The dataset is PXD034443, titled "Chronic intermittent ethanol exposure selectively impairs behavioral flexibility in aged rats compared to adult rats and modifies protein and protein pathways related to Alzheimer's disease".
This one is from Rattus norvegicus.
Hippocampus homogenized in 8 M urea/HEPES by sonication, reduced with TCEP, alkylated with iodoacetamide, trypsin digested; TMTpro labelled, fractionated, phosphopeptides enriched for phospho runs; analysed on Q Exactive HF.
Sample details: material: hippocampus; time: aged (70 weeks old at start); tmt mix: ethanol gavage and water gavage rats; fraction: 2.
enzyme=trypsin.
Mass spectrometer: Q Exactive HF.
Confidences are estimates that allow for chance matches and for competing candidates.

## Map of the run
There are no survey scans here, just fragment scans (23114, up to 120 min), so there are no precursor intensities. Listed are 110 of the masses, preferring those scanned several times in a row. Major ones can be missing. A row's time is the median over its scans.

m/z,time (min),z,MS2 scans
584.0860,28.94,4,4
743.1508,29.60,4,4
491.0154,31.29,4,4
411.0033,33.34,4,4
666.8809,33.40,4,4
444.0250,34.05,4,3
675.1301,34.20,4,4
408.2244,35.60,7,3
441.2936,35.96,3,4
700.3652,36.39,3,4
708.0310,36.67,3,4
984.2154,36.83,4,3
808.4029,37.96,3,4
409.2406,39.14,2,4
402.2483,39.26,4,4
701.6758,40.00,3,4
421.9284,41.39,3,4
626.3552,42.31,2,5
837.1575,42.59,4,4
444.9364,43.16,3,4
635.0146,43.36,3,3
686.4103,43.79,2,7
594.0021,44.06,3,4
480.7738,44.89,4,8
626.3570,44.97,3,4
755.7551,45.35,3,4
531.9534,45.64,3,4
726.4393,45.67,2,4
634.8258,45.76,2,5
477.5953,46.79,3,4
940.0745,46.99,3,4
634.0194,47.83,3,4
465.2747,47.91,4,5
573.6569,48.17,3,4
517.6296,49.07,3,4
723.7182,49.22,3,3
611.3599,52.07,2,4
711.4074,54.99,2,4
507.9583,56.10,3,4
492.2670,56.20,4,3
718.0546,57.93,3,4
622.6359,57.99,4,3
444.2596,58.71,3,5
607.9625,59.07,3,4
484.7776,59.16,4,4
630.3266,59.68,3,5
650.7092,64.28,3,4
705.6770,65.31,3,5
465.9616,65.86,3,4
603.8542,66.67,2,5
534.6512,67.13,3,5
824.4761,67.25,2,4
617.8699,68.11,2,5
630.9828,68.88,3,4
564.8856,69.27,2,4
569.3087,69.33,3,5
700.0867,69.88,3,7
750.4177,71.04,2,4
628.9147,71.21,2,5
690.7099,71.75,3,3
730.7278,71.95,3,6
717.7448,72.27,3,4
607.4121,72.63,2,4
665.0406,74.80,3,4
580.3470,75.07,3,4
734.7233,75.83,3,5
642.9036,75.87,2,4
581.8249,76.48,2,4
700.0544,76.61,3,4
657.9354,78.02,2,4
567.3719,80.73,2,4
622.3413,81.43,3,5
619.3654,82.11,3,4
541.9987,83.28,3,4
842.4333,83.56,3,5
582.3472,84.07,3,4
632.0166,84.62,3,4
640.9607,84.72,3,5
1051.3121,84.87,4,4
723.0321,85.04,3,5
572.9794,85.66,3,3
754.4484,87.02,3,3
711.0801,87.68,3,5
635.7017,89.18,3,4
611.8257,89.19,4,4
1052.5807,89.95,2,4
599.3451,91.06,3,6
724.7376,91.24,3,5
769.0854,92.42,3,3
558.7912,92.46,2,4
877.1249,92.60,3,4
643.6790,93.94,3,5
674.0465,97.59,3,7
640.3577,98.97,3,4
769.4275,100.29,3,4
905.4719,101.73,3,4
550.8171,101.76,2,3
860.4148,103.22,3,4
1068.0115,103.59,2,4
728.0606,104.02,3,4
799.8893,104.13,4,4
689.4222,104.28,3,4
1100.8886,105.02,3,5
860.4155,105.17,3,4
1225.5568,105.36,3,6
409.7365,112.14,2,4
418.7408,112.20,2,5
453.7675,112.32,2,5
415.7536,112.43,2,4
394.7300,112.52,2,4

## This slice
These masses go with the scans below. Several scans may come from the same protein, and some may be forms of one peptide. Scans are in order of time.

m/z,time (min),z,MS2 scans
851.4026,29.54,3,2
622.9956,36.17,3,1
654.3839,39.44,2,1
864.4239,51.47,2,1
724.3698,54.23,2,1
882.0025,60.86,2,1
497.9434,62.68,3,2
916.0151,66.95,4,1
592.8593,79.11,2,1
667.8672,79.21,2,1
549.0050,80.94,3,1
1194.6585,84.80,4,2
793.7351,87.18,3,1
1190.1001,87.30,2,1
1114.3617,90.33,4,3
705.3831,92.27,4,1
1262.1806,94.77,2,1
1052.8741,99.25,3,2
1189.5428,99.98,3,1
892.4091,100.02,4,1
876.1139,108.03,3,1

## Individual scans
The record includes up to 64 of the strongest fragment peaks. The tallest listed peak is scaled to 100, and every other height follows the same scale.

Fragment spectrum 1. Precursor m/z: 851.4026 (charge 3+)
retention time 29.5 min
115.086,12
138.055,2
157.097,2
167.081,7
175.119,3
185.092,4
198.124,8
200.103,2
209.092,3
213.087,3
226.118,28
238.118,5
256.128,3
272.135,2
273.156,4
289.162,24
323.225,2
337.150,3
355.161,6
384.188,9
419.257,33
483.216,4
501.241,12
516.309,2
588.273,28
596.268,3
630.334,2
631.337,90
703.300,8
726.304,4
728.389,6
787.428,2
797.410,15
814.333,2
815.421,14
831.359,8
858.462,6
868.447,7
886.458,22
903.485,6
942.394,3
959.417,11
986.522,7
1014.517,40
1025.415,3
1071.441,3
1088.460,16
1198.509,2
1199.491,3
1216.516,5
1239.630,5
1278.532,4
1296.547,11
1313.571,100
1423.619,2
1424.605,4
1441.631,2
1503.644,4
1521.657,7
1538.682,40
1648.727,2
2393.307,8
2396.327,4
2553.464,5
Rank 1: (tmtpro)-NPDPSAQPQPQEQQDSPDNR (prob. 0.99)
Protein: Serpin family F member 2 (Serpinf2, A0A8I6AQI7)
Fragment assignments: [(157.097, "internal-PS-CO"), (167.081, "internal-PS-H2O"), (175.119, "y1"), (185.092, "internal-PS"), (198.124, "internal-QP-CO"), (200.103, "internal-AQ"), (213.087, "internal-PD"), (226.118, "internal-QP"), (238.118, "internal-PSA-H2O"), (256.128, "internal-PSA"), (272.135, "y2-NH3"), (289.162, "y2"), (337.150, "internal-PQE-H2O"), (355.161, "internal-PQE"), (384.188, "internal-PSAQ"), (419.257, "b1"), (483.216, "internal-QPQE"), (501.241, "y4"), (516.309, "b2"), (588.273, "y5"), (596.268, "internal-PDPSAQ"), (631.337, "b3"), (703.300, "y6"), (726.304, "internal-PQEQQD"), (728.389, "b4"), (787.428, "a5"), (797.410, "b5-H2O"), (814.333, "y7-NH3"), (815.421, "b5"), (831.359, "y7"), (858.462, "a6"), (868.447, "b6-H2O"), (886.458, "b6"), (942.394, "y8-NH3"), (959.417, "y8"), (986.522, "a7"), (1014.517, "b7"), (1071.441, "y9-NH3"), (1088.460, "y9"), (1198.509, "y10-H2O"), (1199.491, "y10-NH3"), (1216.516, "y10"), (1239.630, "b9"), (1296.547, "y11-NH3"), (1313.571, "y11"), (1423.619, "y12-H2O"), (1424.605, "y12-NH3"), (1441.631, "y12"), (1521.657, "y13-NH3"), (1538.682, "y13"), (1648.727, "y14-H2O")]

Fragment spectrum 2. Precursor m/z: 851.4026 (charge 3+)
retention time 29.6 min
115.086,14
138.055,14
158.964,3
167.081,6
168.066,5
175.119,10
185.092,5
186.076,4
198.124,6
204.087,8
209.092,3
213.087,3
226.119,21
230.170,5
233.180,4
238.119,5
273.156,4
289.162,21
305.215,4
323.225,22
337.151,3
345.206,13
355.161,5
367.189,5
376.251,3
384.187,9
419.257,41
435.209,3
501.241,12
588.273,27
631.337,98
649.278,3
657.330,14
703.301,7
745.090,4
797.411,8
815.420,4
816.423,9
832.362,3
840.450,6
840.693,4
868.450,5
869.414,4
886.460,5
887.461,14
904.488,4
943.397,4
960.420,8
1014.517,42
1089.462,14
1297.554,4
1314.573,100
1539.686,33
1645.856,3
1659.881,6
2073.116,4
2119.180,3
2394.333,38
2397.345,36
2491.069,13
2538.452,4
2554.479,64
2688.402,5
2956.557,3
The same precursor as scan 1 and at about the same time. Shared peaks include that scan's b5, b6, b7, y1, y2, y4, y5 and y6.
Rank 1: (tmtpro)-NPDPSAQPQPQEQQDSPDNR (prob. 0.99)
Protein: Serpin family F member 2 (Serpinf2, A0A8I6AQI7)
Fragment assignments: [(175.119, "y1"), (289.162, "y2"), (305.215, "cleaved tag"), (337.151, "internal-PQE-H2O"), (355.161, "internal-PQE"), (384.187, "internal-PSAQ"), (419.257, "b1"), (501.241, "y4"), (588.273, "y5"), (631.337, "b3"), (703.301, "y6"), (797.411, "b5-H2O"), (815.420, "b5"), (868.450, "b6-H2O"), (886.460, "b6"), (1014.517, "b7")]

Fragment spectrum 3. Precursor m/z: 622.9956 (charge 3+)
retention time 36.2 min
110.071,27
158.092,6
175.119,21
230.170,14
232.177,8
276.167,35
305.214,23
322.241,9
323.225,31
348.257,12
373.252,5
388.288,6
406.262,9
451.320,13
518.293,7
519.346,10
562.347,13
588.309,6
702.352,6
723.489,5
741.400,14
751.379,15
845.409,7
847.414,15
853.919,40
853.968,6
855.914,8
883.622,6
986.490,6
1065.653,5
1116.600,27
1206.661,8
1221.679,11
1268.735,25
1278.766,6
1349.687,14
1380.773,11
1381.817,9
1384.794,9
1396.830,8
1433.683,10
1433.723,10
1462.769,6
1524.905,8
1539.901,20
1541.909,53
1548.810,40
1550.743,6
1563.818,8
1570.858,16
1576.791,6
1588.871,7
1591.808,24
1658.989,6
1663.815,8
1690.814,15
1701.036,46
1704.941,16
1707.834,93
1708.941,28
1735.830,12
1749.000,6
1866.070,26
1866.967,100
Rank 1: (tmtpro)-ESTELRAEEIETR (prob. 0.99)
Protein: Liprin-alpha-4 (Ppfia4, Q91Z80)
Fragment assignments: [(158.092, "y1-NH3"), (175.119, "y1"), (276.167, "y2"), (305.214, "cleaved tag"), (406.262, "a1"), (518.293, "y4"), (751.379, "b4"), (847.414, "y7"), (986.490, "y8-NH3"), (1116.600, "y9"), (1349.687, "b9"), (1433.723, "y12"), (1462.769, "b10"), (1563.818, "a11"), (1591.808, "b11"), (1866.967, "precursor")]

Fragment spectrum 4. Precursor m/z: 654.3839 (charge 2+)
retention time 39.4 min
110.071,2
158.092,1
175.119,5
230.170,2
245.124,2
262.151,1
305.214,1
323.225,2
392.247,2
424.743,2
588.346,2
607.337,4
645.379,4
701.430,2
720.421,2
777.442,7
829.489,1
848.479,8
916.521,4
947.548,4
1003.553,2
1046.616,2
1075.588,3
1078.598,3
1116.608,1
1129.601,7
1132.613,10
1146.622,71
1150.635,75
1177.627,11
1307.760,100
Rank 1: (tmtpro)-SSQIGAVVSR (prob. 0.99)
Protein: Pyridoxine-5'-phosphate oxidase (Pnpo, O88794)
Fragment assignments: [(158.092, "y1-NH3"), (175.119, "y1"), (245.124, "y2-NH3"), (262.151, "y2"), (305.214, "cleaved tag"), (392.247, "b1"), (588.346, "y6"), (607.337, "b3"), (645.379, "precursor-H2O^2"), (701.430, "y7"), (720.421, "b4"), (777.442, "b5"), (829.489, "y8"), (848.479, "b6"), (916.521, "y9"), (947.548, "b7"), (1046.616, "b8"), (1307.760, "precursor")]

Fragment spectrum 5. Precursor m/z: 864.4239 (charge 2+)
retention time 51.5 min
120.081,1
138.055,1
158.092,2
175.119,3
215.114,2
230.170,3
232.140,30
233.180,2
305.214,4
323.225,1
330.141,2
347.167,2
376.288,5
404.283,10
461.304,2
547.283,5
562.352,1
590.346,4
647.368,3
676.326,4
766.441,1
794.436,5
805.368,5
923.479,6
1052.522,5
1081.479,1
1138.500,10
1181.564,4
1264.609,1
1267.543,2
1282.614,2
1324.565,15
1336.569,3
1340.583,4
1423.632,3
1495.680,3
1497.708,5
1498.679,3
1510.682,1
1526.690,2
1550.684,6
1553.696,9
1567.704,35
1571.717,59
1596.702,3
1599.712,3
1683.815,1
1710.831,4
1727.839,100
Rank 1: (tmtpro)-VGEGFEEETVDGR (prob. 0.99)
Protein: Cellular retinoic acid-binding protein 1 (Crabp1, P62966)
Fragment assignments: [(120.081, "immonium F"), (158.092, "y1-NH3"), (175.119, "y1"), (215.114, "y2-NH3"), (232.140, "y2"), (305.214, "cleaved tag"), (330.141, "y3-NH3"), (347.167, "y3"), (376.288, "a1"), (404.283, "b1"), (461.304, "b2"), (547.283, "y5"), (562.352, "a3"), (590.346, "b3"), (647.368, "b4"), (676.326, "y6"), (766.441, "a5"), (794.436, "b5"), (805.368, "y7"), (923.479, "b6"), (1052.522, "b7"), (1081.479, "y9"), (1138.500, "y10"), (1181.564, "b8"), (1264.609, "b9-H2O"), (1267.543, "y11"), (1282.614, "b9"), (1324.565, "y12"), (1727.839, "precursor")]

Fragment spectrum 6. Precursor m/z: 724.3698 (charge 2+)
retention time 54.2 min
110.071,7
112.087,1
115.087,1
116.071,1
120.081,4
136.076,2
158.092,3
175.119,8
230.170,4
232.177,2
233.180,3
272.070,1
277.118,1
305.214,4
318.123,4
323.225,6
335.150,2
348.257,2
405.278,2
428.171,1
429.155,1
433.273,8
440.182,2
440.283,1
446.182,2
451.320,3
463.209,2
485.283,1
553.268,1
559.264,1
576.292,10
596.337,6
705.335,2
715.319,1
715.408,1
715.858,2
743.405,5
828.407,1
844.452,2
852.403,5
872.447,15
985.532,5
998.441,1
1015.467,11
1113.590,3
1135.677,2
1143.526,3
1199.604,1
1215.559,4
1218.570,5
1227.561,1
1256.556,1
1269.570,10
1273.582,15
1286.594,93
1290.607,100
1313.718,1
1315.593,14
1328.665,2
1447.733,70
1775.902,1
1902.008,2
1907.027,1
Rank 1: (tmtpro)-QYFELQC(cam)R (prob. 0.99)
Protein: Isoform 2 of Serine/threonine-protein kinase TAO2 (Taok2, Q9JLS3-2) (or a close relative)
Fragment assignments: [(112.087, "immonium R-NH3"), (120.081, "immonium F"), (136.076, "immonium Y"), (158.092, "y1-NH3"), (175.119, "y1"), (305.214, "cleaved tag"), (318.123, "y2-NH3"), (335.150, "y2"), (405.278, "a1"), (433.273, "b1"), (440.182, "internal-YFE"), (446.182, "y3-NH3"), (463.209, "y3"), (553.268, "internal-YFEL"), (559.264, "y4-NH3"), (576.292, "y4"), (596.337, "b2"), (705.335, "y5"), (715.408, "a3"), (715.858, "precursor-NH3^2"), (743.405, "b3"), (844.452, "a4"), (852.403, "y6"), (872.447, "b4"), (985.532, "b5"), (998.441, "y7-NH3"), (1015.467, "y7"), (1113.590, "b6"), (1447.733, "precursor")]

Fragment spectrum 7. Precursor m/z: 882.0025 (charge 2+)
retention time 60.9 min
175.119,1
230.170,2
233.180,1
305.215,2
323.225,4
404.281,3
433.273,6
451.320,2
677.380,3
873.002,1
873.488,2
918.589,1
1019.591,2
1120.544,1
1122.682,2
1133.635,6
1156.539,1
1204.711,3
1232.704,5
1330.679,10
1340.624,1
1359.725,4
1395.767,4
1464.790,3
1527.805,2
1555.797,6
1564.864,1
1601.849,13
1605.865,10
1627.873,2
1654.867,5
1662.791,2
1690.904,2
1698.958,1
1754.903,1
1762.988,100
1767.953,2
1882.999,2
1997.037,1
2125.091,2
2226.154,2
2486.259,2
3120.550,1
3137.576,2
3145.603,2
Rank 1: (tmtpro)-VTAQQQLEVLSSR (prob. 0.60)
Protein: Sorting nexin 13 (Snx13, A0A8I6GI34), if the peptide is right
Fragment assignments: [(175.119, "y1"), (305.215, "cleaved tag"), (404.281, "b1"), (873.002, "precursor-H2O^2"), (873.488, "precursor-NH3^2"), (1359.725, "y12"), (1762.988, "precursor")]

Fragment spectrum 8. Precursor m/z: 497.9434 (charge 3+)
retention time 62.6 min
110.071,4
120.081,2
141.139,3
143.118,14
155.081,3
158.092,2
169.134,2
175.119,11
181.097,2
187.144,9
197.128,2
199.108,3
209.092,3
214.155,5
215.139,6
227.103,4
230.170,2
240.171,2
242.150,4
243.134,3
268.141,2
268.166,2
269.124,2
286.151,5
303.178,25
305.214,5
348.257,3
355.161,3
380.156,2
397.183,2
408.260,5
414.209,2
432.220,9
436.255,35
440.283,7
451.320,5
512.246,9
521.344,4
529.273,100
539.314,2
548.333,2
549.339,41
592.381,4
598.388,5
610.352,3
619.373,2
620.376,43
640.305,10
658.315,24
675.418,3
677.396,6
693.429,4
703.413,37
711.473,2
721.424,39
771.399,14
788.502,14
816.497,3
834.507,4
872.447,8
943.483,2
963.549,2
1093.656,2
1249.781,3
Rank 1: (tmtpro)-MLATLEPEQR (prob. 0.99)
Protein: Delta-1-pyrroline-5-carboxylate synthase (Aldh18a1, A0A8I6AAN3)
Fragment assignments: [(158.092, "y1-NH3"), (175.119, "y1"), (187.144, "internal-TL-CO"), (197.128, "internal-TL-H2O"), (199.108, "internal-EP-CO"), (209.092, "internal-EP-H2O"), (215.139, "internal-TL"), (227.103, "internal-EP"), (243.134, "internal-LE"), (286.151, "y2-NH3"), (303.178, "y2"), (305.214, "cleaved tag"), (355.161, "internal-PEQ"), (408.260, "a1"), (414.209, "y3-H2O"), (432.220, "y3"), (436.255, "b1"), (512.246, "y4-NH3"), (521.344, "a2"), (529.273, "y4"), (549.339, "b2"), (592.381, "a3"), (620.376, "b3"), (640.305, "y5-H2O"), (658.315, "y5"), (693.429, "a4"), (703.413, "b4-H2O"), (721.424, "b4"), (771.399, "y6"), (816.497, "b5-H2O"), (834.507, "b5"), (872.447, "y7"), (943.483, "y8"), (963.549, "b6")]

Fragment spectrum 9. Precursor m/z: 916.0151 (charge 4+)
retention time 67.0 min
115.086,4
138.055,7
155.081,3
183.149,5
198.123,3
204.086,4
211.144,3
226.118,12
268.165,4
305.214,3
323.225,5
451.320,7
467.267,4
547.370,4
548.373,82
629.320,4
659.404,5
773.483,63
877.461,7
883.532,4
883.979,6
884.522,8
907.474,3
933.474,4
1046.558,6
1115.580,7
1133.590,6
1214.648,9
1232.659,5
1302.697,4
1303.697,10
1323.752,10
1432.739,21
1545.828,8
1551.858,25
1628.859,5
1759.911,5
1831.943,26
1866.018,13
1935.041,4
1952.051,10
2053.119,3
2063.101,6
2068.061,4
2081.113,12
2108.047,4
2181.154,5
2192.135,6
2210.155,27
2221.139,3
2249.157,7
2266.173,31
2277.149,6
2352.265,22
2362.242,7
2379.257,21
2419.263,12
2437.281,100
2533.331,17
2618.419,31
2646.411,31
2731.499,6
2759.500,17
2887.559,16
Rank 1: (tmtpro)-AREDK(tmtpro)DLDSQVSQEGLGPLLQPQPK(tmtpro) (prob. 0.90)
Protein: HCLS1-associated protein X-1 (Hax1, Q7TSE9)
Fragment assignments: [(155.081, "internal-GP"), (183.149, "internal-PL-CO"), (198.123, "internal-QP-CO"), (211.144, "internal-PL"), (226.118, "internal-QP"), (268.165, "internal-LGP"), (305.214, "cleaved tag"), (451.320, "y1"), (548.373, "y2"), (659.404, "y3-NH3"), (773.483, "y4"), (883.979, "b10^2"), (884.522, "y5-NH3"), (1323.752, "b6"), (1551.858, "b8"), (1866.018, "b11"), (1935.041, "b12-H2O"), (2053.119, "a13"), (2063.101, "b13-H2O"), (2081.113, "b13"), (2192.135, "b14-H2O"), (2210.155, "b14"), (2249.157, "b15-H2O"), (2362.242, "b16-H2O"), (2419.263, "b17-H2O"), (2437.281, "b17")]

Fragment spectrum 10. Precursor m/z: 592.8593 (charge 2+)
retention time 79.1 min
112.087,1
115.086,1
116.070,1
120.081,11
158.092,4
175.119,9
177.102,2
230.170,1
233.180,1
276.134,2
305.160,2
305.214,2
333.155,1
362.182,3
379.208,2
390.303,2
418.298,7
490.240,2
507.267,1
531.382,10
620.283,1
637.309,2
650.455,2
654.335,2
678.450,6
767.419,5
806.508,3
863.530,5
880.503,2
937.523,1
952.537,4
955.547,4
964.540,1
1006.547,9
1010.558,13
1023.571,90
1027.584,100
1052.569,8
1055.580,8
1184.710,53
Rank 1: (tmtpro)-LLFQGFR (prob. 0.99)
Protein: non-specific serine/threonine protein kinase (Braf, A0ABK0LDY4)
Fragment assignments: [(112.087, "immonium R-NH3"), (120.081, "immonium F"), (158.092, "y1-NH3"), (175.119, "y1"), (305.160, "y2-NH3"), (305.214, "cleaved tag"), (333.155, "internal-FQG"), (362.182, "y3-NH3"), (379.208, "y3"), (390.303, "a1"), (418.298, "b1"), (490.240, "y4-NH3"), (507.267, "y4"), (531.382, "b2"), (637.309, "y5-NH3"), (650.455, "a3"), (654.335, "y5"), (678.450, "b3"), (767.419, "y6"), (806.508, "b4"), (863.530, "b5"), (1184.710, "precursor")]

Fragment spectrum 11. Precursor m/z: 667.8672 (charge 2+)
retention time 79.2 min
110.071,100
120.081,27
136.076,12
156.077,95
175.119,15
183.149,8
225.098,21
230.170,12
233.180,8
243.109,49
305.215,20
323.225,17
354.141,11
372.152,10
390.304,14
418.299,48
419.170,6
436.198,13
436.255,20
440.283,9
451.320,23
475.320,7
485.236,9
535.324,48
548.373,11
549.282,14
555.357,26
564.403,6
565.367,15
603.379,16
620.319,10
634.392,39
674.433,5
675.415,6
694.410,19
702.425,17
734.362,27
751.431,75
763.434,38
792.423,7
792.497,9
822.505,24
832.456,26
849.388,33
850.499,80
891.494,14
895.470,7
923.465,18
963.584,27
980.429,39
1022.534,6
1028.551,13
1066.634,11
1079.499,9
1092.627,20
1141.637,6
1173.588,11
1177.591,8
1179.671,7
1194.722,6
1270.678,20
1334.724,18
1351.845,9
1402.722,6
Rank 1: (tmtpro)-IFEGVLESH (prob. 0.99)
Protein: HCLS1-associated protein X-1 (Hax1, Q7TSE9)
Fragment assignments: [(110.071, "immonium H"), (120.081, "immonium F"), (156.077, "y1"), (225.098, "y2-H2O"), (243.109, "y2"), (305.215, "cleaved tag"), (354.141, "y3-H2O"), (372.152, "y3"), (390.304, "a1"), (418.299, "b1"), (485.236, "y4"), (565.367, "b2"), (694.410, "b3"), (751.431, "b4"), (822.505, "a5"), (850.499, "b5"), (963.584, "b6"), (1092.627, "b7"), (1334.724, "precursor")]

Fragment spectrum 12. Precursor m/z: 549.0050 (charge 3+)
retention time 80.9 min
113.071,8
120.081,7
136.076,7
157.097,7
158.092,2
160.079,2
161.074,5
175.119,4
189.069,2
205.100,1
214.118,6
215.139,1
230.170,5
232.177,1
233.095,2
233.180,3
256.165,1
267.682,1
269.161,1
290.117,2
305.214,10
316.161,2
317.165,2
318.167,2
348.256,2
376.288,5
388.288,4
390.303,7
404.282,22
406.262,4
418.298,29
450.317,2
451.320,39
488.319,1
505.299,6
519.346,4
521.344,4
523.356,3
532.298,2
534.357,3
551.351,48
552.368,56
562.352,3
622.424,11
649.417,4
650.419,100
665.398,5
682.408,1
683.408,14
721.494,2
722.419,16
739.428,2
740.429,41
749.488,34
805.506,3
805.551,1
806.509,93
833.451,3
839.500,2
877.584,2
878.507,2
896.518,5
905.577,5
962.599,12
Rank 1: (tmtpro)-VFVVGVGMTK(tmtpro) (prob. 0.99)
Protein: Sterol carrier protein 2 (Scp2, P11915)
Fragment assignments: [(120.081, "immonium F"), (157.097, "internal-VG"), (161.074, "internal-GM-CO"), (189.069, "internal-GM"), (205.100, "internal-MT-CO"), (214.118, "internal-GVG"), (233.095, "internal-MT"), (256.165, "internal-VVG"), (267.682, "y2-H2O^2"), (290.117, "internal-GMT"), (305.214, "cleaved tag"), (376.288, "a1"), (404.282, "b1"), (451.320, "y1"), (523.356, "a2"), (534.357, "y2-H2O"), (551.351, "b2"), (552.368, "y2"), (622.424, "a3"), (650.419, "b3"), (665.398, "y3-H2O"), (683.408, "y3"), (721.494, "a4"), (722.419, "y4-H2O"), (740.429, "y4"), (749.488, "b4"), (806.509, "b5"), (839.500, "y5"), (877.584, "a6"), (878.507, "y6-H2O"), (896.518, "y6"), (905.577, "b6"), (962.599, "b7")]

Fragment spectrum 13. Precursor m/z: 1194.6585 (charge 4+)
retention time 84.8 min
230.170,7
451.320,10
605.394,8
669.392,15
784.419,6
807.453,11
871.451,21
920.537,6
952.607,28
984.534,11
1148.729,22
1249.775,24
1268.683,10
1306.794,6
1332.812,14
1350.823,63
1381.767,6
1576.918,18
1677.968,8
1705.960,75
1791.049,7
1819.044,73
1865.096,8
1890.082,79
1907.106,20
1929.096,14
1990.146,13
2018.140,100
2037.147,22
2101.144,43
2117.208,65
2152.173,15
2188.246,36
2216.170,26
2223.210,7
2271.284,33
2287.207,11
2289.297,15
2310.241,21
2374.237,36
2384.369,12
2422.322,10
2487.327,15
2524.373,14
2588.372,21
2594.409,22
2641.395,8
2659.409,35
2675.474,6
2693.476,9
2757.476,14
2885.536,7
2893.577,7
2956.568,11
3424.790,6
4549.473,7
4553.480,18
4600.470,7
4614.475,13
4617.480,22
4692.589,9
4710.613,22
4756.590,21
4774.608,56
Rank 1: (tmtpro)-QSK(tmtpro)PVTTPEEIAQVATISAN(deam)GDK(tmtpro)DIGNIISDAM(ox)K(tmtpro) (prob. 0.98)
Protein: 60 kDa heat shock protein, mitochondrial (Hspd1, P63039)
Fragment assignments: [(451.320, "y1"), (605.394, "y3-CH4SO"), (669.392, "y3"), (784.419, "y4"), (807.453, "y5-CH4SO"), (871.451, "y5"), (920.537, "y6-CH4SO"), (952.607, "b3"), (984.534, "y6"), (1148.729, "b5"), (1249.775, "b6"), (1268.683, "y9"), (1332.812, "b7-H2O"), (1350.823, "b7"), (1381.767, "y10"), (1576.918, "b9"), (1677.968, "a10"), (1705.960, "b10"), (1791.049, "a11"), (1819.044, "b11"), (1865.096, "y12-CH4SO"), (1890.082, "b12"), (1929.096, "y12"), (1990.146, "a13"), (2018.140, "b13"), (2037.147, "y14-CH4SO"), (2101.144, "y14"), (2117.208, "b14"), (2152.173, "y15-CH4SO"), (2188.246, "b15"), (2216.170, "y15"), (2223.210, "y16-CH4SO"), (2271.284, "b16-H2O"), (2287.207, "y16"), (2289.297, "b16"), (2310.241, "y17-CH4SO"), (2374.237, "y17"), (2384.369, "b17-H2O"), (2487.327, "y18"), (2524.373, "y19-CH4SO"), (2588.372, "y19"), (2641.395, "y20-H2O"), (2659.409, "y20"), (2675.474, "b20"), (2893.577, "y23-CH4SO")]

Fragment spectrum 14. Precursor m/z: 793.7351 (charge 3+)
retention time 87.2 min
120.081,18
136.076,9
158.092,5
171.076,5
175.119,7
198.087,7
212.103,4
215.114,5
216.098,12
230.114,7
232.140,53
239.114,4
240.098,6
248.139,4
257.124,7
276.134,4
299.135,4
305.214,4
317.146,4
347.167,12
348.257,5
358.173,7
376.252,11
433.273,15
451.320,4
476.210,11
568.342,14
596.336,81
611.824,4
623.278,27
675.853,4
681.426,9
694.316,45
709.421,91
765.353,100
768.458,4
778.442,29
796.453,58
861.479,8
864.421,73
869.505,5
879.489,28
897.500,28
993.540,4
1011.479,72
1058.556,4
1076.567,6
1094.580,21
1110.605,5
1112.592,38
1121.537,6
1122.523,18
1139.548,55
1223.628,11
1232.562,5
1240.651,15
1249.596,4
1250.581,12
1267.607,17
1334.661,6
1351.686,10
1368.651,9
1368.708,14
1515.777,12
Rank 1: (tmtpro)-AGYLSTNTQQFVAAFEDGR (prob. 0.99)
Protein: Plexin-B2 (Plxnb2, A6K7K6)
Fragment assignments: [(120.081, "immonium F"), (136.076, "immonium Y"), (158.092, "y1-NH3"), (175.119, "y1"), (198.087, "internal-TN-H2O"), (212.103, "internal-TQ-H2O"), (215.114, "y2-NH3"), (216.098, "internal-TN"), (230.114, "internal-TQ"), (232.140, "y2"), (248.139, "internal-QF-CO"), (257.124, "internal-QQ"), (276.134, "internal-QF"), (299.135, "internal-TNT-H2O"), (305.214, "cleaved tag"), (317.146, "internal-TNT"), (347.167, "y3"), (348.257, "a1"), (358.173, "internal-TQQ"), (376.252, "b1"), (433.273, "b2"), (476.210, "y4"), (568.342, "a3"), (596.336, "b3"), (623.278, "y5"), (681.426, "a4"), (694.316, "y6"), (709.421, "b4"), (765.353, "y7"), (768.458, "a5"), (778.442, "b5-H2O"), (796.453, "b5"), (864.421, "y8"), (869.505, "a6"), (879.489, "b6-H2O"), (897.500, "b6"), (993.540, "b7-H2O"), (1094.580, "b8-H2O"), (1112.592, "b8"), (1121.537, "y10-H2O"), (1122.523, "y10-NH3"), (1139.548, "y10"), (1223.628, "b9-NH3"), (1240.651, "b9"), (1249.596, "y11-H2O"), (1250.581, "y11-NH3"), (1267.607, "y11"), (1351.686, "b10-NH3"), (1368.651, "y12"), (1368.708, "b10"), (1515.777, "b11")]

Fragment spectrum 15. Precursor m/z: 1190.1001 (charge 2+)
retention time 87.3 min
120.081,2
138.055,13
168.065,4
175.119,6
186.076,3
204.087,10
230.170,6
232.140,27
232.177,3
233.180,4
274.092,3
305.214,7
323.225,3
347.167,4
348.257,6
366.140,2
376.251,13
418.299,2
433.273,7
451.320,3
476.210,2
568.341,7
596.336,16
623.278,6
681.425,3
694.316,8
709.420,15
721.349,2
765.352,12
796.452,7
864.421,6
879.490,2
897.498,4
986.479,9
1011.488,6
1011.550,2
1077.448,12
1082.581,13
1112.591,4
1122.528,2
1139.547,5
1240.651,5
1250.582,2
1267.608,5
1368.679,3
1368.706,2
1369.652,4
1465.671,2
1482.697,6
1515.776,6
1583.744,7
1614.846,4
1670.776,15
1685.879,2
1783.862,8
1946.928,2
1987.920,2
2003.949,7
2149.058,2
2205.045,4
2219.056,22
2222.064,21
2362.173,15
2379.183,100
The same neutral mass as scan 14, in a different charge state and at about the same time. Recurring here: that scan's y3, y4, y5, y6, y7, y8, y10 and y11.
Rank 1: (tmtpro)-AGYLSTNTQQFVAAFEDGR (prob. 0.99)
Protein: Plexin-B2 (Plxnb2, A6K7K6)
Fragment assignments: [(120.081, "immonium F"), (175.119, "y1"), (232.140, "y2"), (305.214, "cleaved tag"), (347.167, "y3"), (348.257, "a1"), (376.251, "b1"), (433.273, "b2"), (476.210, "y4"), (568.341, "a3"), (596.336, "b3"), (623.278, "y5"), (681.425, "a4"), (694.316, "y6"), (709.420, "b4"), (765.352, "y7"), (796.452, "b5"), (864.421, "y8"), (879.490, "b6-H2O"), (897.498, "b6"), (1011.488, "y9"), (1011.550, "b7"), (1112.591, "b8"), (1122.528, "y10-NH3"), (1139.547, "y10"), (1240.651, "b9"), (1250.582, "y11-NH3"), (1267.608, "y11"), (1368.706, "b10"), (1465.671, "y13-NH3"), (1482.697, "y13"), (1515.776, "b11"), (1583.744, "y14"), (1614.846, "b12"), (1670.776, "y15"), (1685.879, "b13"), (1783.862, "y16"), (1946.928, "y17"), (2003.949, "y18"), (2379.183, "precursor")]

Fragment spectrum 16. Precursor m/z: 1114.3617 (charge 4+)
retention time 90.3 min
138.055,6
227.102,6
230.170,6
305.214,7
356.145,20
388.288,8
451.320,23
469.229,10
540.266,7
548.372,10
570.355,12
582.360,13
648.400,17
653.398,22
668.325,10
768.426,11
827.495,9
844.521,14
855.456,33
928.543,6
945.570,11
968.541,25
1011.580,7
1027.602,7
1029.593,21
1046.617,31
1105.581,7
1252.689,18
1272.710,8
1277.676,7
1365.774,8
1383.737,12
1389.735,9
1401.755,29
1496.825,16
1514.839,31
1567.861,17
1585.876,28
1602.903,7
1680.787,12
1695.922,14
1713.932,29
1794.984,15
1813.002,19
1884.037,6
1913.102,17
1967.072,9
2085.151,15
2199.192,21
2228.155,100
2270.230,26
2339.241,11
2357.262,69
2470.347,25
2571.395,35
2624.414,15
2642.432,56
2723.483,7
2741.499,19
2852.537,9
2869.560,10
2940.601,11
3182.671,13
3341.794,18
Rank 1: QSK(tmtpro)PVTTPEEIAQVATISANGDK(tmtpro)DIGNIISDAMK(tmtpro) (prob. 0.99)
Protein: 60 kDa heat shock protein, mitochondrial (Hspd1, P63039)
Fragment assignments: [(227.102, "internal-PE"), (305.214, "cleaved tag"), (356.145, "internal-PEE"), (451.320, "y1"), (469.229, "internal-PEEI"), (540.266, "internal-PEEIA"), (582.360, "y2"), (648.400, "b3"), (653.398, "y3"), (668.325, "internal-PEEIAQ"), (768.426, "y4"), (827.495, "b5-NH3"), (844.521, "b5"), (855.456, "y5"), (928.543, "b6-NH3"), (945.570, "b6"), (968.541, "y6"), (1029.593, "b7-NH3"), (1046.617, "b7"), (1252.689, "y9"), (1272.710, "b9"), (1365.774, "y10"), (1383.737, "b10-H2O"), (1401.755, "b10"), (1496.825, "b11-H2O"), (1514.839, "b11"), (1567.861, "b12-H2O"), (1585.876, "b12"), (1695.922, "b13-H2O"), (1713.932, "b13"), (1794.984, "b14-H2O"), (1813.002, "b14"), (1884.037, "b15"), (1913.102, "y12"), (1967.072, "b16-H2O"), (2085.151, "y14"), (2199.192, "y15"), (2270.230, "y16"), (2339.241, "y17-H2O"), (2357.262, "y17"), (2470.347, "y18"), (2571.395, "y19"), (2624.414, "y20-H2O"), (2642.432, "y20"), (2723.483, "y21-H2O"), (2741.499, "y21"), (2852.537, "y22-NH3"), (2869.560, "y22"), (2940.601, "y23")]

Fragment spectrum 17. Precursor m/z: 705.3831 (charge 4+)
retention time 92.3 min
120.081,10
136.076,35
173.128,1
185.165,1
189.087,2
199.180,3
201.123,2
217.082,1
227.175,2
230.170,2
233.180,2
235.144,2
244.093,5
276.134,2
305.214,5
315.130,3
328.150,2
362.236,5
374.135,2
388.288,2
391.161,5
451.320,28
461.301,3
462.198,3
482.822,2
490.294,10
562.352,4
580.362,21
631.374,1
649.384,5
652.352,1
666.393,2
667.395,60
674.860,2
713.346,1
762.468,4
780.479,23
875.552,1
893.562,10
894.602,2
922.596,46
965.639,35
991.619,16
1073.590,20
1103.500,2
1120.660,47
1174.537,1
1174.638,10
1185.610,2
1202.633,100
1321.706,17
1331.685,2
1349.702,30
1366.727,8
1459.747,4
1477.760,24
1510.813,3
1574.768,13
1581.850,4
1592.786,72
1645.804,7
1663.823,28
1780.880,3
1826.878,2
Rank 1: (tmtpro)-GQK(tmtpro)C(triox)EFQDAYVLLSEK(tmtpro) (prob. 0.90)
Protein: 60 kDa heat shock protein, mitochondrial (Hspd1, P63039)
Fragment assignments: [(120.081, "immonium F"), (136.076, "immonium Y"), (173.128, "internal-LS-CO"), (189.087, "internal-SE-CO"), (199.180, "internal-LL-CO"), (201.123, "internal-LS"), (217.082, "internal-SE"), (227.175, "internal-LL"), (244.093, "internal-QD"), (276.134, "internal-FQ"), (305.214, "cleaved tag"), (315.130, "internal-QDA"), (362.236, "b1"), (391.161, "internal-FQD"), (451.320, "y1"), (462.198, "internal-FQDA"), (490.294, "b2"), (562.352, "y2-H2O"), (580.362, "y2"), (649.384, "y3-H2O"), (667.395, "y3"), (713.346, "internal-K(tmtpro)C(triox)E"), (762.468, "y4-H2O"), (780.479, "y4"), (875.552, "y5-H2O"), (893.562, "y5"), (894.602, "a3"), (922.596, "b3"), (1073.590, "b4"), (1174.638, "a5"), (1185.610, "b5-NH3"), (1202.633, "b5"), (1321.706, "a6"), (1331.685, "b6-H2O"), (1349.702, "b6"), (1459.747, "b7-H2O"), (1477.760, "b7"), (1574.768, "b8-H2O"), (1592.786, "b8"), (1645.804, "b9-H2O"), (1663.823, "b9"), (1826.878, "b10")]

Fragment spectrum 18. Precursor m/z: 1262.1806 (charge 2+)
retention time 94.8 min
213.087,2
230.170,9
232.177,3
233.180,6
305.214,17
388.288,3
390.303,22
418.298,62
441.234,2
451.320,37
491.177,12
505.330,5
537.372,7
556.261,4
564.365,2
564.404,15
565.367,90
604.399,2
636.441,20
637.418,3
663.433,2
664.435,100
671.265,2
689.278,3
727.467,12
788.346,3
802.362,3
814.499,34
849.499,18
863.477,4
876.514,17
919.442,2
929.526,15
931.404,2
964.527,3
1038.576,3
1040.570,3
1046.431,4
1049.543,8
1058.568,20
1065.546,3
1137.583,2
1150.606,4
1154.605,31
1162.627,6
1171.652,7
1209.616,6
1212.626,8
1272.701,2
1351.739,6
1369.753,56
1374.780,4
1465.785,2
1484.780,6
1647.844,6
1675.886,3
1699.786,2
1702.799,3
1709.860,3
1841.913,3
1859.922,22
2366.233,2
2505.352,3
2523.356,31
Rank 1: (tmtpro)-IFVPDYDPTIEDSYLK(tmtpro) (prob. 0.99)
Protein: Ras-related protein M-Ras (Mras, P97538)
Fragment assignments: [(213.087, "internal-PD"), (305.214, "cleaved tag"), (390.303, "a1"), (418.298, "b1"), (441.234, "internal-PTIE"), (451.320, "y1"), (491.177, "internal-PDYD"), (537.372, "a2"), (556.261, "internal-PTIED"), (564.404, "y2"), (565.367, "b2"), (636.441, "a3"), (664.435, "b3"), (689.278, "internal-PDYDPT"), (727.467, "y3"), (814.499, "y4"), (876.514, "b5"), (929.526, "y5"), (1058.568, "y6"), (1154.605, "b7"), (1171.652, "y7"), (1272.701, "y8"), (1351.739, "y9-H2O"), (1369.753, "y9"), (1465.785, "b10"), (1484.780, "y10"), (1647.844, "y11"), (1709.860, "b12"), (1841.913, "y13-H2O"), (1859.922, "y13"), (2523.356, "precursor")]

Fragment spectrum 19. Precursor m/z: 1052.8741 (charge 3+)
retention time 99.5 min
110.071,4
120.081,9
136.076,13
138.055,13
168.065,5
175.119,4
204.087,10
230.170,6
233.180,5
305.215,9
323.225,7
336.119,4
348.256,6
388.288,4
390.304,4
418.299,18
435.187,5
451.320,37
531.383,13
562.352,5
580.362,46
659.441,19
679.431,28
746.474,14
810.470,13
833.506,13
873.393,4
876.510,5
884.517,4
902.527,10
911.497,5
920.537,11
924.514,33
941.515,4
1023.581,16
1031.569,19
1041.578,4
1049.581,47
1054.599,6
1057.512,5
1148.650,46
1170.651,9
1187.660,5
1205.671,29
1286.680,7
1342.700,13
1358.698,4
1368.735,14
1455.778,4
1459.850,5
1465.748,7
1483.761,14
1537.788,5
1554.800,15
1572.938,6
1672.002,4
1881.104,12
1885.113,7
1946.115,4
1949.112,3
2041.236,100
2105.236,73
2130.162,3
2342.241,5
Rank 1: (tmtpro)-ILQSSSEVGYDAM(ox)LGDFVNMVEK(tmtpro) (prob. 0.99)
Protein: 60 kDa heat shock protein, mitochondrial (Hspd1, P63039)
Fragment assignments: [(120.081, "immonium F"), (136.076, "immonium Y"), (305.215, "cleaved tag"), (336.119, "internal-GYD"), (390.304, "a1"), (418.299, "b1"), (435.187, "internal-VGYD"), (451.320, "y1"), (531.383, "b2"), (562.352, "y2-H2O"), (580.362, "y2"), (659.441, "b3"), (679.431, "y3"), (746.474, "b4"), (810.470, "y4"), (833.506, "b5"), (902.527, "b6-H2O"), (920.537, "b6"), (924.514, "y5"), (1023.581, "y6"), (1031.569, "b7-H2O"), (1049.581, "b7"), (1148.650, "b8"), (1170.651, "y7"), (1187.660, "b9-H2O"), (1205.671, "b9"), (1342.700, "y9"), (1368.735, "b10"), (1455.778, "y10"), (1465.748, "b11-H2O"), (1483.761, "b11"), (1554.800, "b12")]

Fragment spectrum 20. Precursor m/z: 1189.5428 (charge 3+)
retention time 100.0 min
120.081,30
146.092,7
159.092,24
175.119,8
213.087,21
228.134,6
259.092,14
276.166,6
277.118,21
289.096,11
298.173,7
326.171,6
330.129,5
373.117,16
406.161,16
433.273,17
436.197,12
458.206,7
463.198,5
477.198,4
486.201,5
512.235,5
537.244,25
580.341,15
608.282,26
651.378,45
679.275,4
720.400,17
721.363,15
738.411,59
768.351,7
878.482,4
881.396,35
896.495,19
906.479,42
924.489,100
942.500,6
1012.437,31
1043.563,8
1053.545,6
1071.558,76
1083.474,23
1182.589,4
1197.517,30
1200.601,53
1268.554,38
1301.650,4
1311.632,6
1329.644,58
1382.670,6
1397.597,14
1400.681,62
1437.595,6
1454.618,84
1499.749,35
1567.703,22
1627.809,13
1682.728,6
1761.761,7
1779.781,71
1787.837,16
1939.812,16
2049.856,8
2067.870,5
Rank 1: (tmtpro)-QFASWFEEAVQC(cam)PDIGEANAMC(cam)LATC(cam)TR (prob. 0.99)
Protein: Pyridoxine-5'-phosphate oxidase (Pnpo, O88794)
Fragment assignments: [(120.081, "immonium F"), (159.092, "immonium W"), (175.119, "y1"), (213.087, "internal-PD"), (228.134, "internal-VQ"), (259.092, "internal-EE"), (276.166, "y2"), (277.118, "internal-FE"), (289.096, "internal-QC(cam)"), (326.171, "internal-PDI"), (330.129, "internal-EEA"), (373.117, "internal-C(cam)PD"), (406.161, "internal-FEE"), (433.273, "b1"), (436.197, "y3"), (463.198, "internal-WFE"), (477.198, "internal-FEEA"), (486.201, "internal-C(cam)PDI"), (512.235, "internal-PDIGE"), (537.244, "y4"), (580.341, "b2"), (608.282, "y5"), (651.378, "b3"), (720.400, "b4-H2O"), (721.363, "y6"), (738.411, "b4"), (881.396, "y7"), (896.495, "a5"), (906.479, "b5-H2O"), (924.489, "b5"), (1012.437, "y8"), (1043.563, "a6"), (1053.545, "b6-H2O"), (1071.558, "b6"), (1083.474, "y9"), (1182.589, "b7-H2O"), (1197.517, "y10"), (1200.601, "b7"), (1268.554, "y11"), (1301.650, "a8"), (1311.632, "b8-H2O"), (1329.644, "b8"), (1382.670, "b9-H2O"), (1397.597, "y12"), (1400.681, "b9"), (1437.595, "y13-NH3"), (1454.618, "y13"), (1499.749, "b10"), (1567.703, "y14"), (1627.809, "b11"), (1682.728, "y15"), (1761.761, "y16-H2O"), (1779.781, "y16"), (1787.837, "b12"), (1939.812, "y17"), (2049.856, "y18-H2O"), (2067.870, "y18")]

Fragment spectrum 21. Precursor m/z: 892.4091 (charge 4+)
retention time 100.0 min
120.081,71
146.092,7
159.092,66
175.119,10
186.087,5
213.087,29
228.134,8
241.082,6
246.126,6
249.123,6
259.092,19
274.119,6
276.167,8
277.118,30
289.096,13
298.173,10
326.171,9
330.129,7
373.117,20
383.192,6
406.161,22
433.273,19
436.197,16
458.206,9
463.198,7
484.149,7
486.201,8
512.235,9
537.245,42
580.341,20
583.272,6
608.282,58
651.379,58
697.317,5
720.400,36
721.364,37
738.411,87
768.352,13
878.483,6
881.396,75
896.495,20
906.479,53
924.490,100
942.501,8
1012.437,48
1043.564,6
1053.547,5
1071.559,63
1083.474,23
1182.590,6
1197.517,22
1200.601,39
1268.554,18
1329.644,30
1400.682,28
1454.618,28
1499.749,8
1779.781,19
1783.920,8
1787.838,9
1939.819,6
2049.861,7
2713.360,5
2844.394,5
The same neutral mass as scan 20, in a different charge state and at about the same time. Recurring here: that scan's y7, y8, y9, y10, y11, y13, y16 and y17.
Rank 1: (tmtpro)-QFASWFEEAVQC(cam)PDIGEANAMC(cam)LATC(cam)TR (prob. 0.99)
Protein: Pyridoxine-5'-phosphate oxidase (Pnpo, O88794)
Fragment assignments: [(120.081, "immonium F"), (159.092, "immonium W"), (175.119, "y1"), (186.087, "internal-AN"), (213.087, "internal-PD"), (228.134, "internal-VQ"), (241.082, "internal-EE-H2O"), (246.126, "internal-SW-CO"), (249.123, "internal-FE-CO"), (259.092, "internal-EE"), (274.119, "internal-SW"), (276.167, "y2"), (277.118, "internal-FE"), (289.096, "internal-QC(cam)"), (326.171, "internal-PDI"), (330.129, "internal-EEA"), (373.117, "internal-C(cam)PD"), (383.192, "internal-PDIG"), (406.161, "internal-FEE"), (433.273, "b1"), (436.197, "y3"), (463.198, "internal-WFE"), (486.201, "internal-C(cam)PDI"), (512.235, "internal-PDIGE"), (537.245, "y4"), (580.341, "b2"), (583.272, "internal-PDIGEA"), (608.282, "y5"), (651.379, "b3"), (720.400, "b4-H2O"), (721.364, "y6"), (738.411, "b4"), (881.396, "y7"), (896.495, "a5"), (906.479, "b5-H2O"), (924.490, "b5"), (1012.437, "y8"), (1043.564, "a6"), (1053.547, "b6-H2O"), (1071.559, "b6"), (1083.474, "y9"), (1182.590, "b7-H2O"), (1197.517, "y10"), (1200.601, "b7"), (1268.554, "y11"), (1329.644, "b8"), (1400.682, "b9"), (1454.618, "y13"), (1499.749, "b10"), (1779.781, "y16"), (1787.838, "b12"), (1939.819, "y17"), (2049.861, "y18-H2O")]

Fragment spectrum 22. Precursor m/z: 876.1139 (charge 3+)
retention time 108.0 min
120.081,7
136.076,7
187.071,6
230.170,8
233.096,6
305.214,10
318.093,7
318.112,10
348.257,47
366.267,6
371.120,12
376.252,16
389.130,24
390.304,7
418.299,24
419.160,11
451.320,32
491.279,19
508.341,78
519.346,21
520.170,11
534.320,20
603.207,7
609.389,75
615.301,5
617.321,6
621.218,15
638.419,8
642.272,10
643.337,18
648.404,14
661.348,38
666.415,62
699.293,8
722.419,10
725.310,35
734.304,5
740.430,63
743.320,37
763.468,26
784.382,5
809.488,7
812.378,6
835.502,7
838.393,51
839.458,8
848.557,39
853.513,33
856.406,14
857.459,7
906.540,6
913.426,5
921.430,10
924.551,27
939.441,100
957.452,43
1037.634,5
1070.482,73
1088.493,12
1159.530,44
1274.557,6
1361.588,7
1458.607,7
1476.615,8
Rank 1: (tmtpro)-ADC(triox)TITMADSDLLALMTGK(tmtpro) (prob. 0.90)
Protein: Sterol carrier protein 2 (Scp2, P11915)
Fragment assignments: [(187.071, "internal-AD"), (233.096, "internal-TM"), (305.214, "cleaved tag"), (318.093, "internal-DSD"), (318.112, "internal-MAD"), (348.257, "a1"), (376.252, "b1"), (389.130, "internal-ADSD"), (419.160, "internal-TMAD"), (451.320, "y1"), (491.279, "b2"), (508.341, "y2"), (609.389, "y3"), (642.272, "b3"), (722.419, "y4-H2O"), (725.310, "b4-H2O"), (740.430, "y4"), (743.320, "b4"), (835.502, "y5-H2O"), (838.393, "b5-H2O"), (853.513, "y5"), (856.406, "b5"), (906.540, "y6-H2O"), (924.551, "y6"), (939.441, "b6-H2O"), (957.452, "b6"), (1037.634, "y7"), (1070.482, "b7-H2O"), (1088.493, "b7"), (1159.530, "b8"), (1274.557, "b9"), (1361.588, "b10"), (1458.607, "b11-H2O"), (1476.615, "b11")]

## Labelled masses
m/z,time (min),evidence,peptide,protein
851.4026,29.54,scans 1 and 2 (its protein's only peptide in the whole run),(tmtpro)-NPDPSAQPQPQEQQDSPDNR,Serpinf2 (rests on one peptide)
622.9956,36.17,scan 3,(tmtpro)-ESTELRAEEIETR,Ppfia4
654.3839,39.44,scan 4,(tmtpro)-SSQIGAVVSR,Pnpo
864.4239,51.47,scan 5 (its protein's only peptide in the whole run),(tmtpro)-VGEGFEEETVDGR,Crabp1 (rests on one peptide)
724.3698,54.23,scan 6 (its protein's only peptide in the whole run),(tmtpro)-QYFELQC(cam)R,Taok2 (or a close relative) (rests on one peptide)
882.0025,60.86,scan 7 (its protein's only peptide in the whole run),(tmtpro)-VTAQQQLEVLSSR (uncertain),"Snx13, if the peptide is right (rests on one peptide)"
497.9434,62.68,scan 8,(tmtpro)-MLATLEPEQR,Aldh18a1
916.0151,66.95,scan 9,(tmtpro)-AREDK(tmtpro)DLDSQVSQEGLGPLLQPQPK(tmtpro),Hax1
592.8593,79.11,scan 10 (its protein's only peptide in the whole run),(tmtpro)-LLFQGFR,Braf (rests on one peptide)
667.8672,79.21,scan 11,(tmtpro)-IFEGVLESH,Hax1
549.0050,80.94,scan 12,(tmtpro)-VFVVGVGMTK(tmtpro),Scp2
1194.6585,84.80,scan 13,(tmtpro)-QSK(tmtpro)PVTTPEEIAQVATISAN(deam)GDK(tmtpro)DIGNIISDAM(ox)K(tmtpro),Hspd1
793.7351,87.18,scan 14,(tmtpro)-AGYLSTNTQQFVAAFEDGR,Plxnb2
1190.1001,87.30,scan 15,(tmtpro)-AGYLSTNTQQFVAAFEDGR,Plxnb2
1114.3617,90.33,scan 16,QSK(tmtpro)PVTTPEEIAQVATISANGDK(tmtpro)DIGNIISDAMK(tmtpro),Hspd1
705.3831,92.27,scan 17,(tmtpro)-GQK(tmtpro)C(triox)EFQDAYVLLSEK(tmtpro),Hspd1
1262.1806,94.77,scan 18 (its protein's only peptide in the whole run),(tmtpro)-IFVPDYDPTIEDSYLK(tmtpro),Mras (rests on one peptide)
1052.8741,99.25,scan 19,(tmtpro)-ILQSSSEVGYDAM(ox)LGDFVNMVEK(tmtpro),Hspd1
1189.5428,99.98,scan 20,(tmtpro)-QFASWFEEAVQC(cam)PDIGEANAMC(cam)LATC(cam)TR,Pnpo
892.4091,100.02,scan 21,(tmtpro)-QFASWFEEAVQC(cam)PDIGEANAMC(cam)LATC(cam)TR,Pnpo
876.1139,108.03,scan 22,(tmtpro)-ADC(triox)TITMADSDLLALMTGK(tmtpro),Scp2

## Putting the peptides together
- Scans 4, 20 and 21: 2 peptides of Pyridoxine-5'-phosphate oxidase (Pnpo, O88794). These scans cover residues 61-88 and 164-173 of its 261 residues.
- Scans 9 and 11: 2 peptides of HCLS1-associated protein X-1 (Hax1, Q7TSE9). These scans cover residues 139-147 and 180-204 of its 278 residues.
- Scans 12 and 22: 2 peptides of Sterol carrier protein 2 (Scp2, P11915). These scans cover residues 14-23 and 493-511 of its 547 residues.
- Scans 13, 16, 17 and 19: 3 peptides of 60 kDa heat shock protein, mitochondrial (Hspd1, P63039). These scans cover residues 158-191, 234-249 and 494-516 of its 573 residues.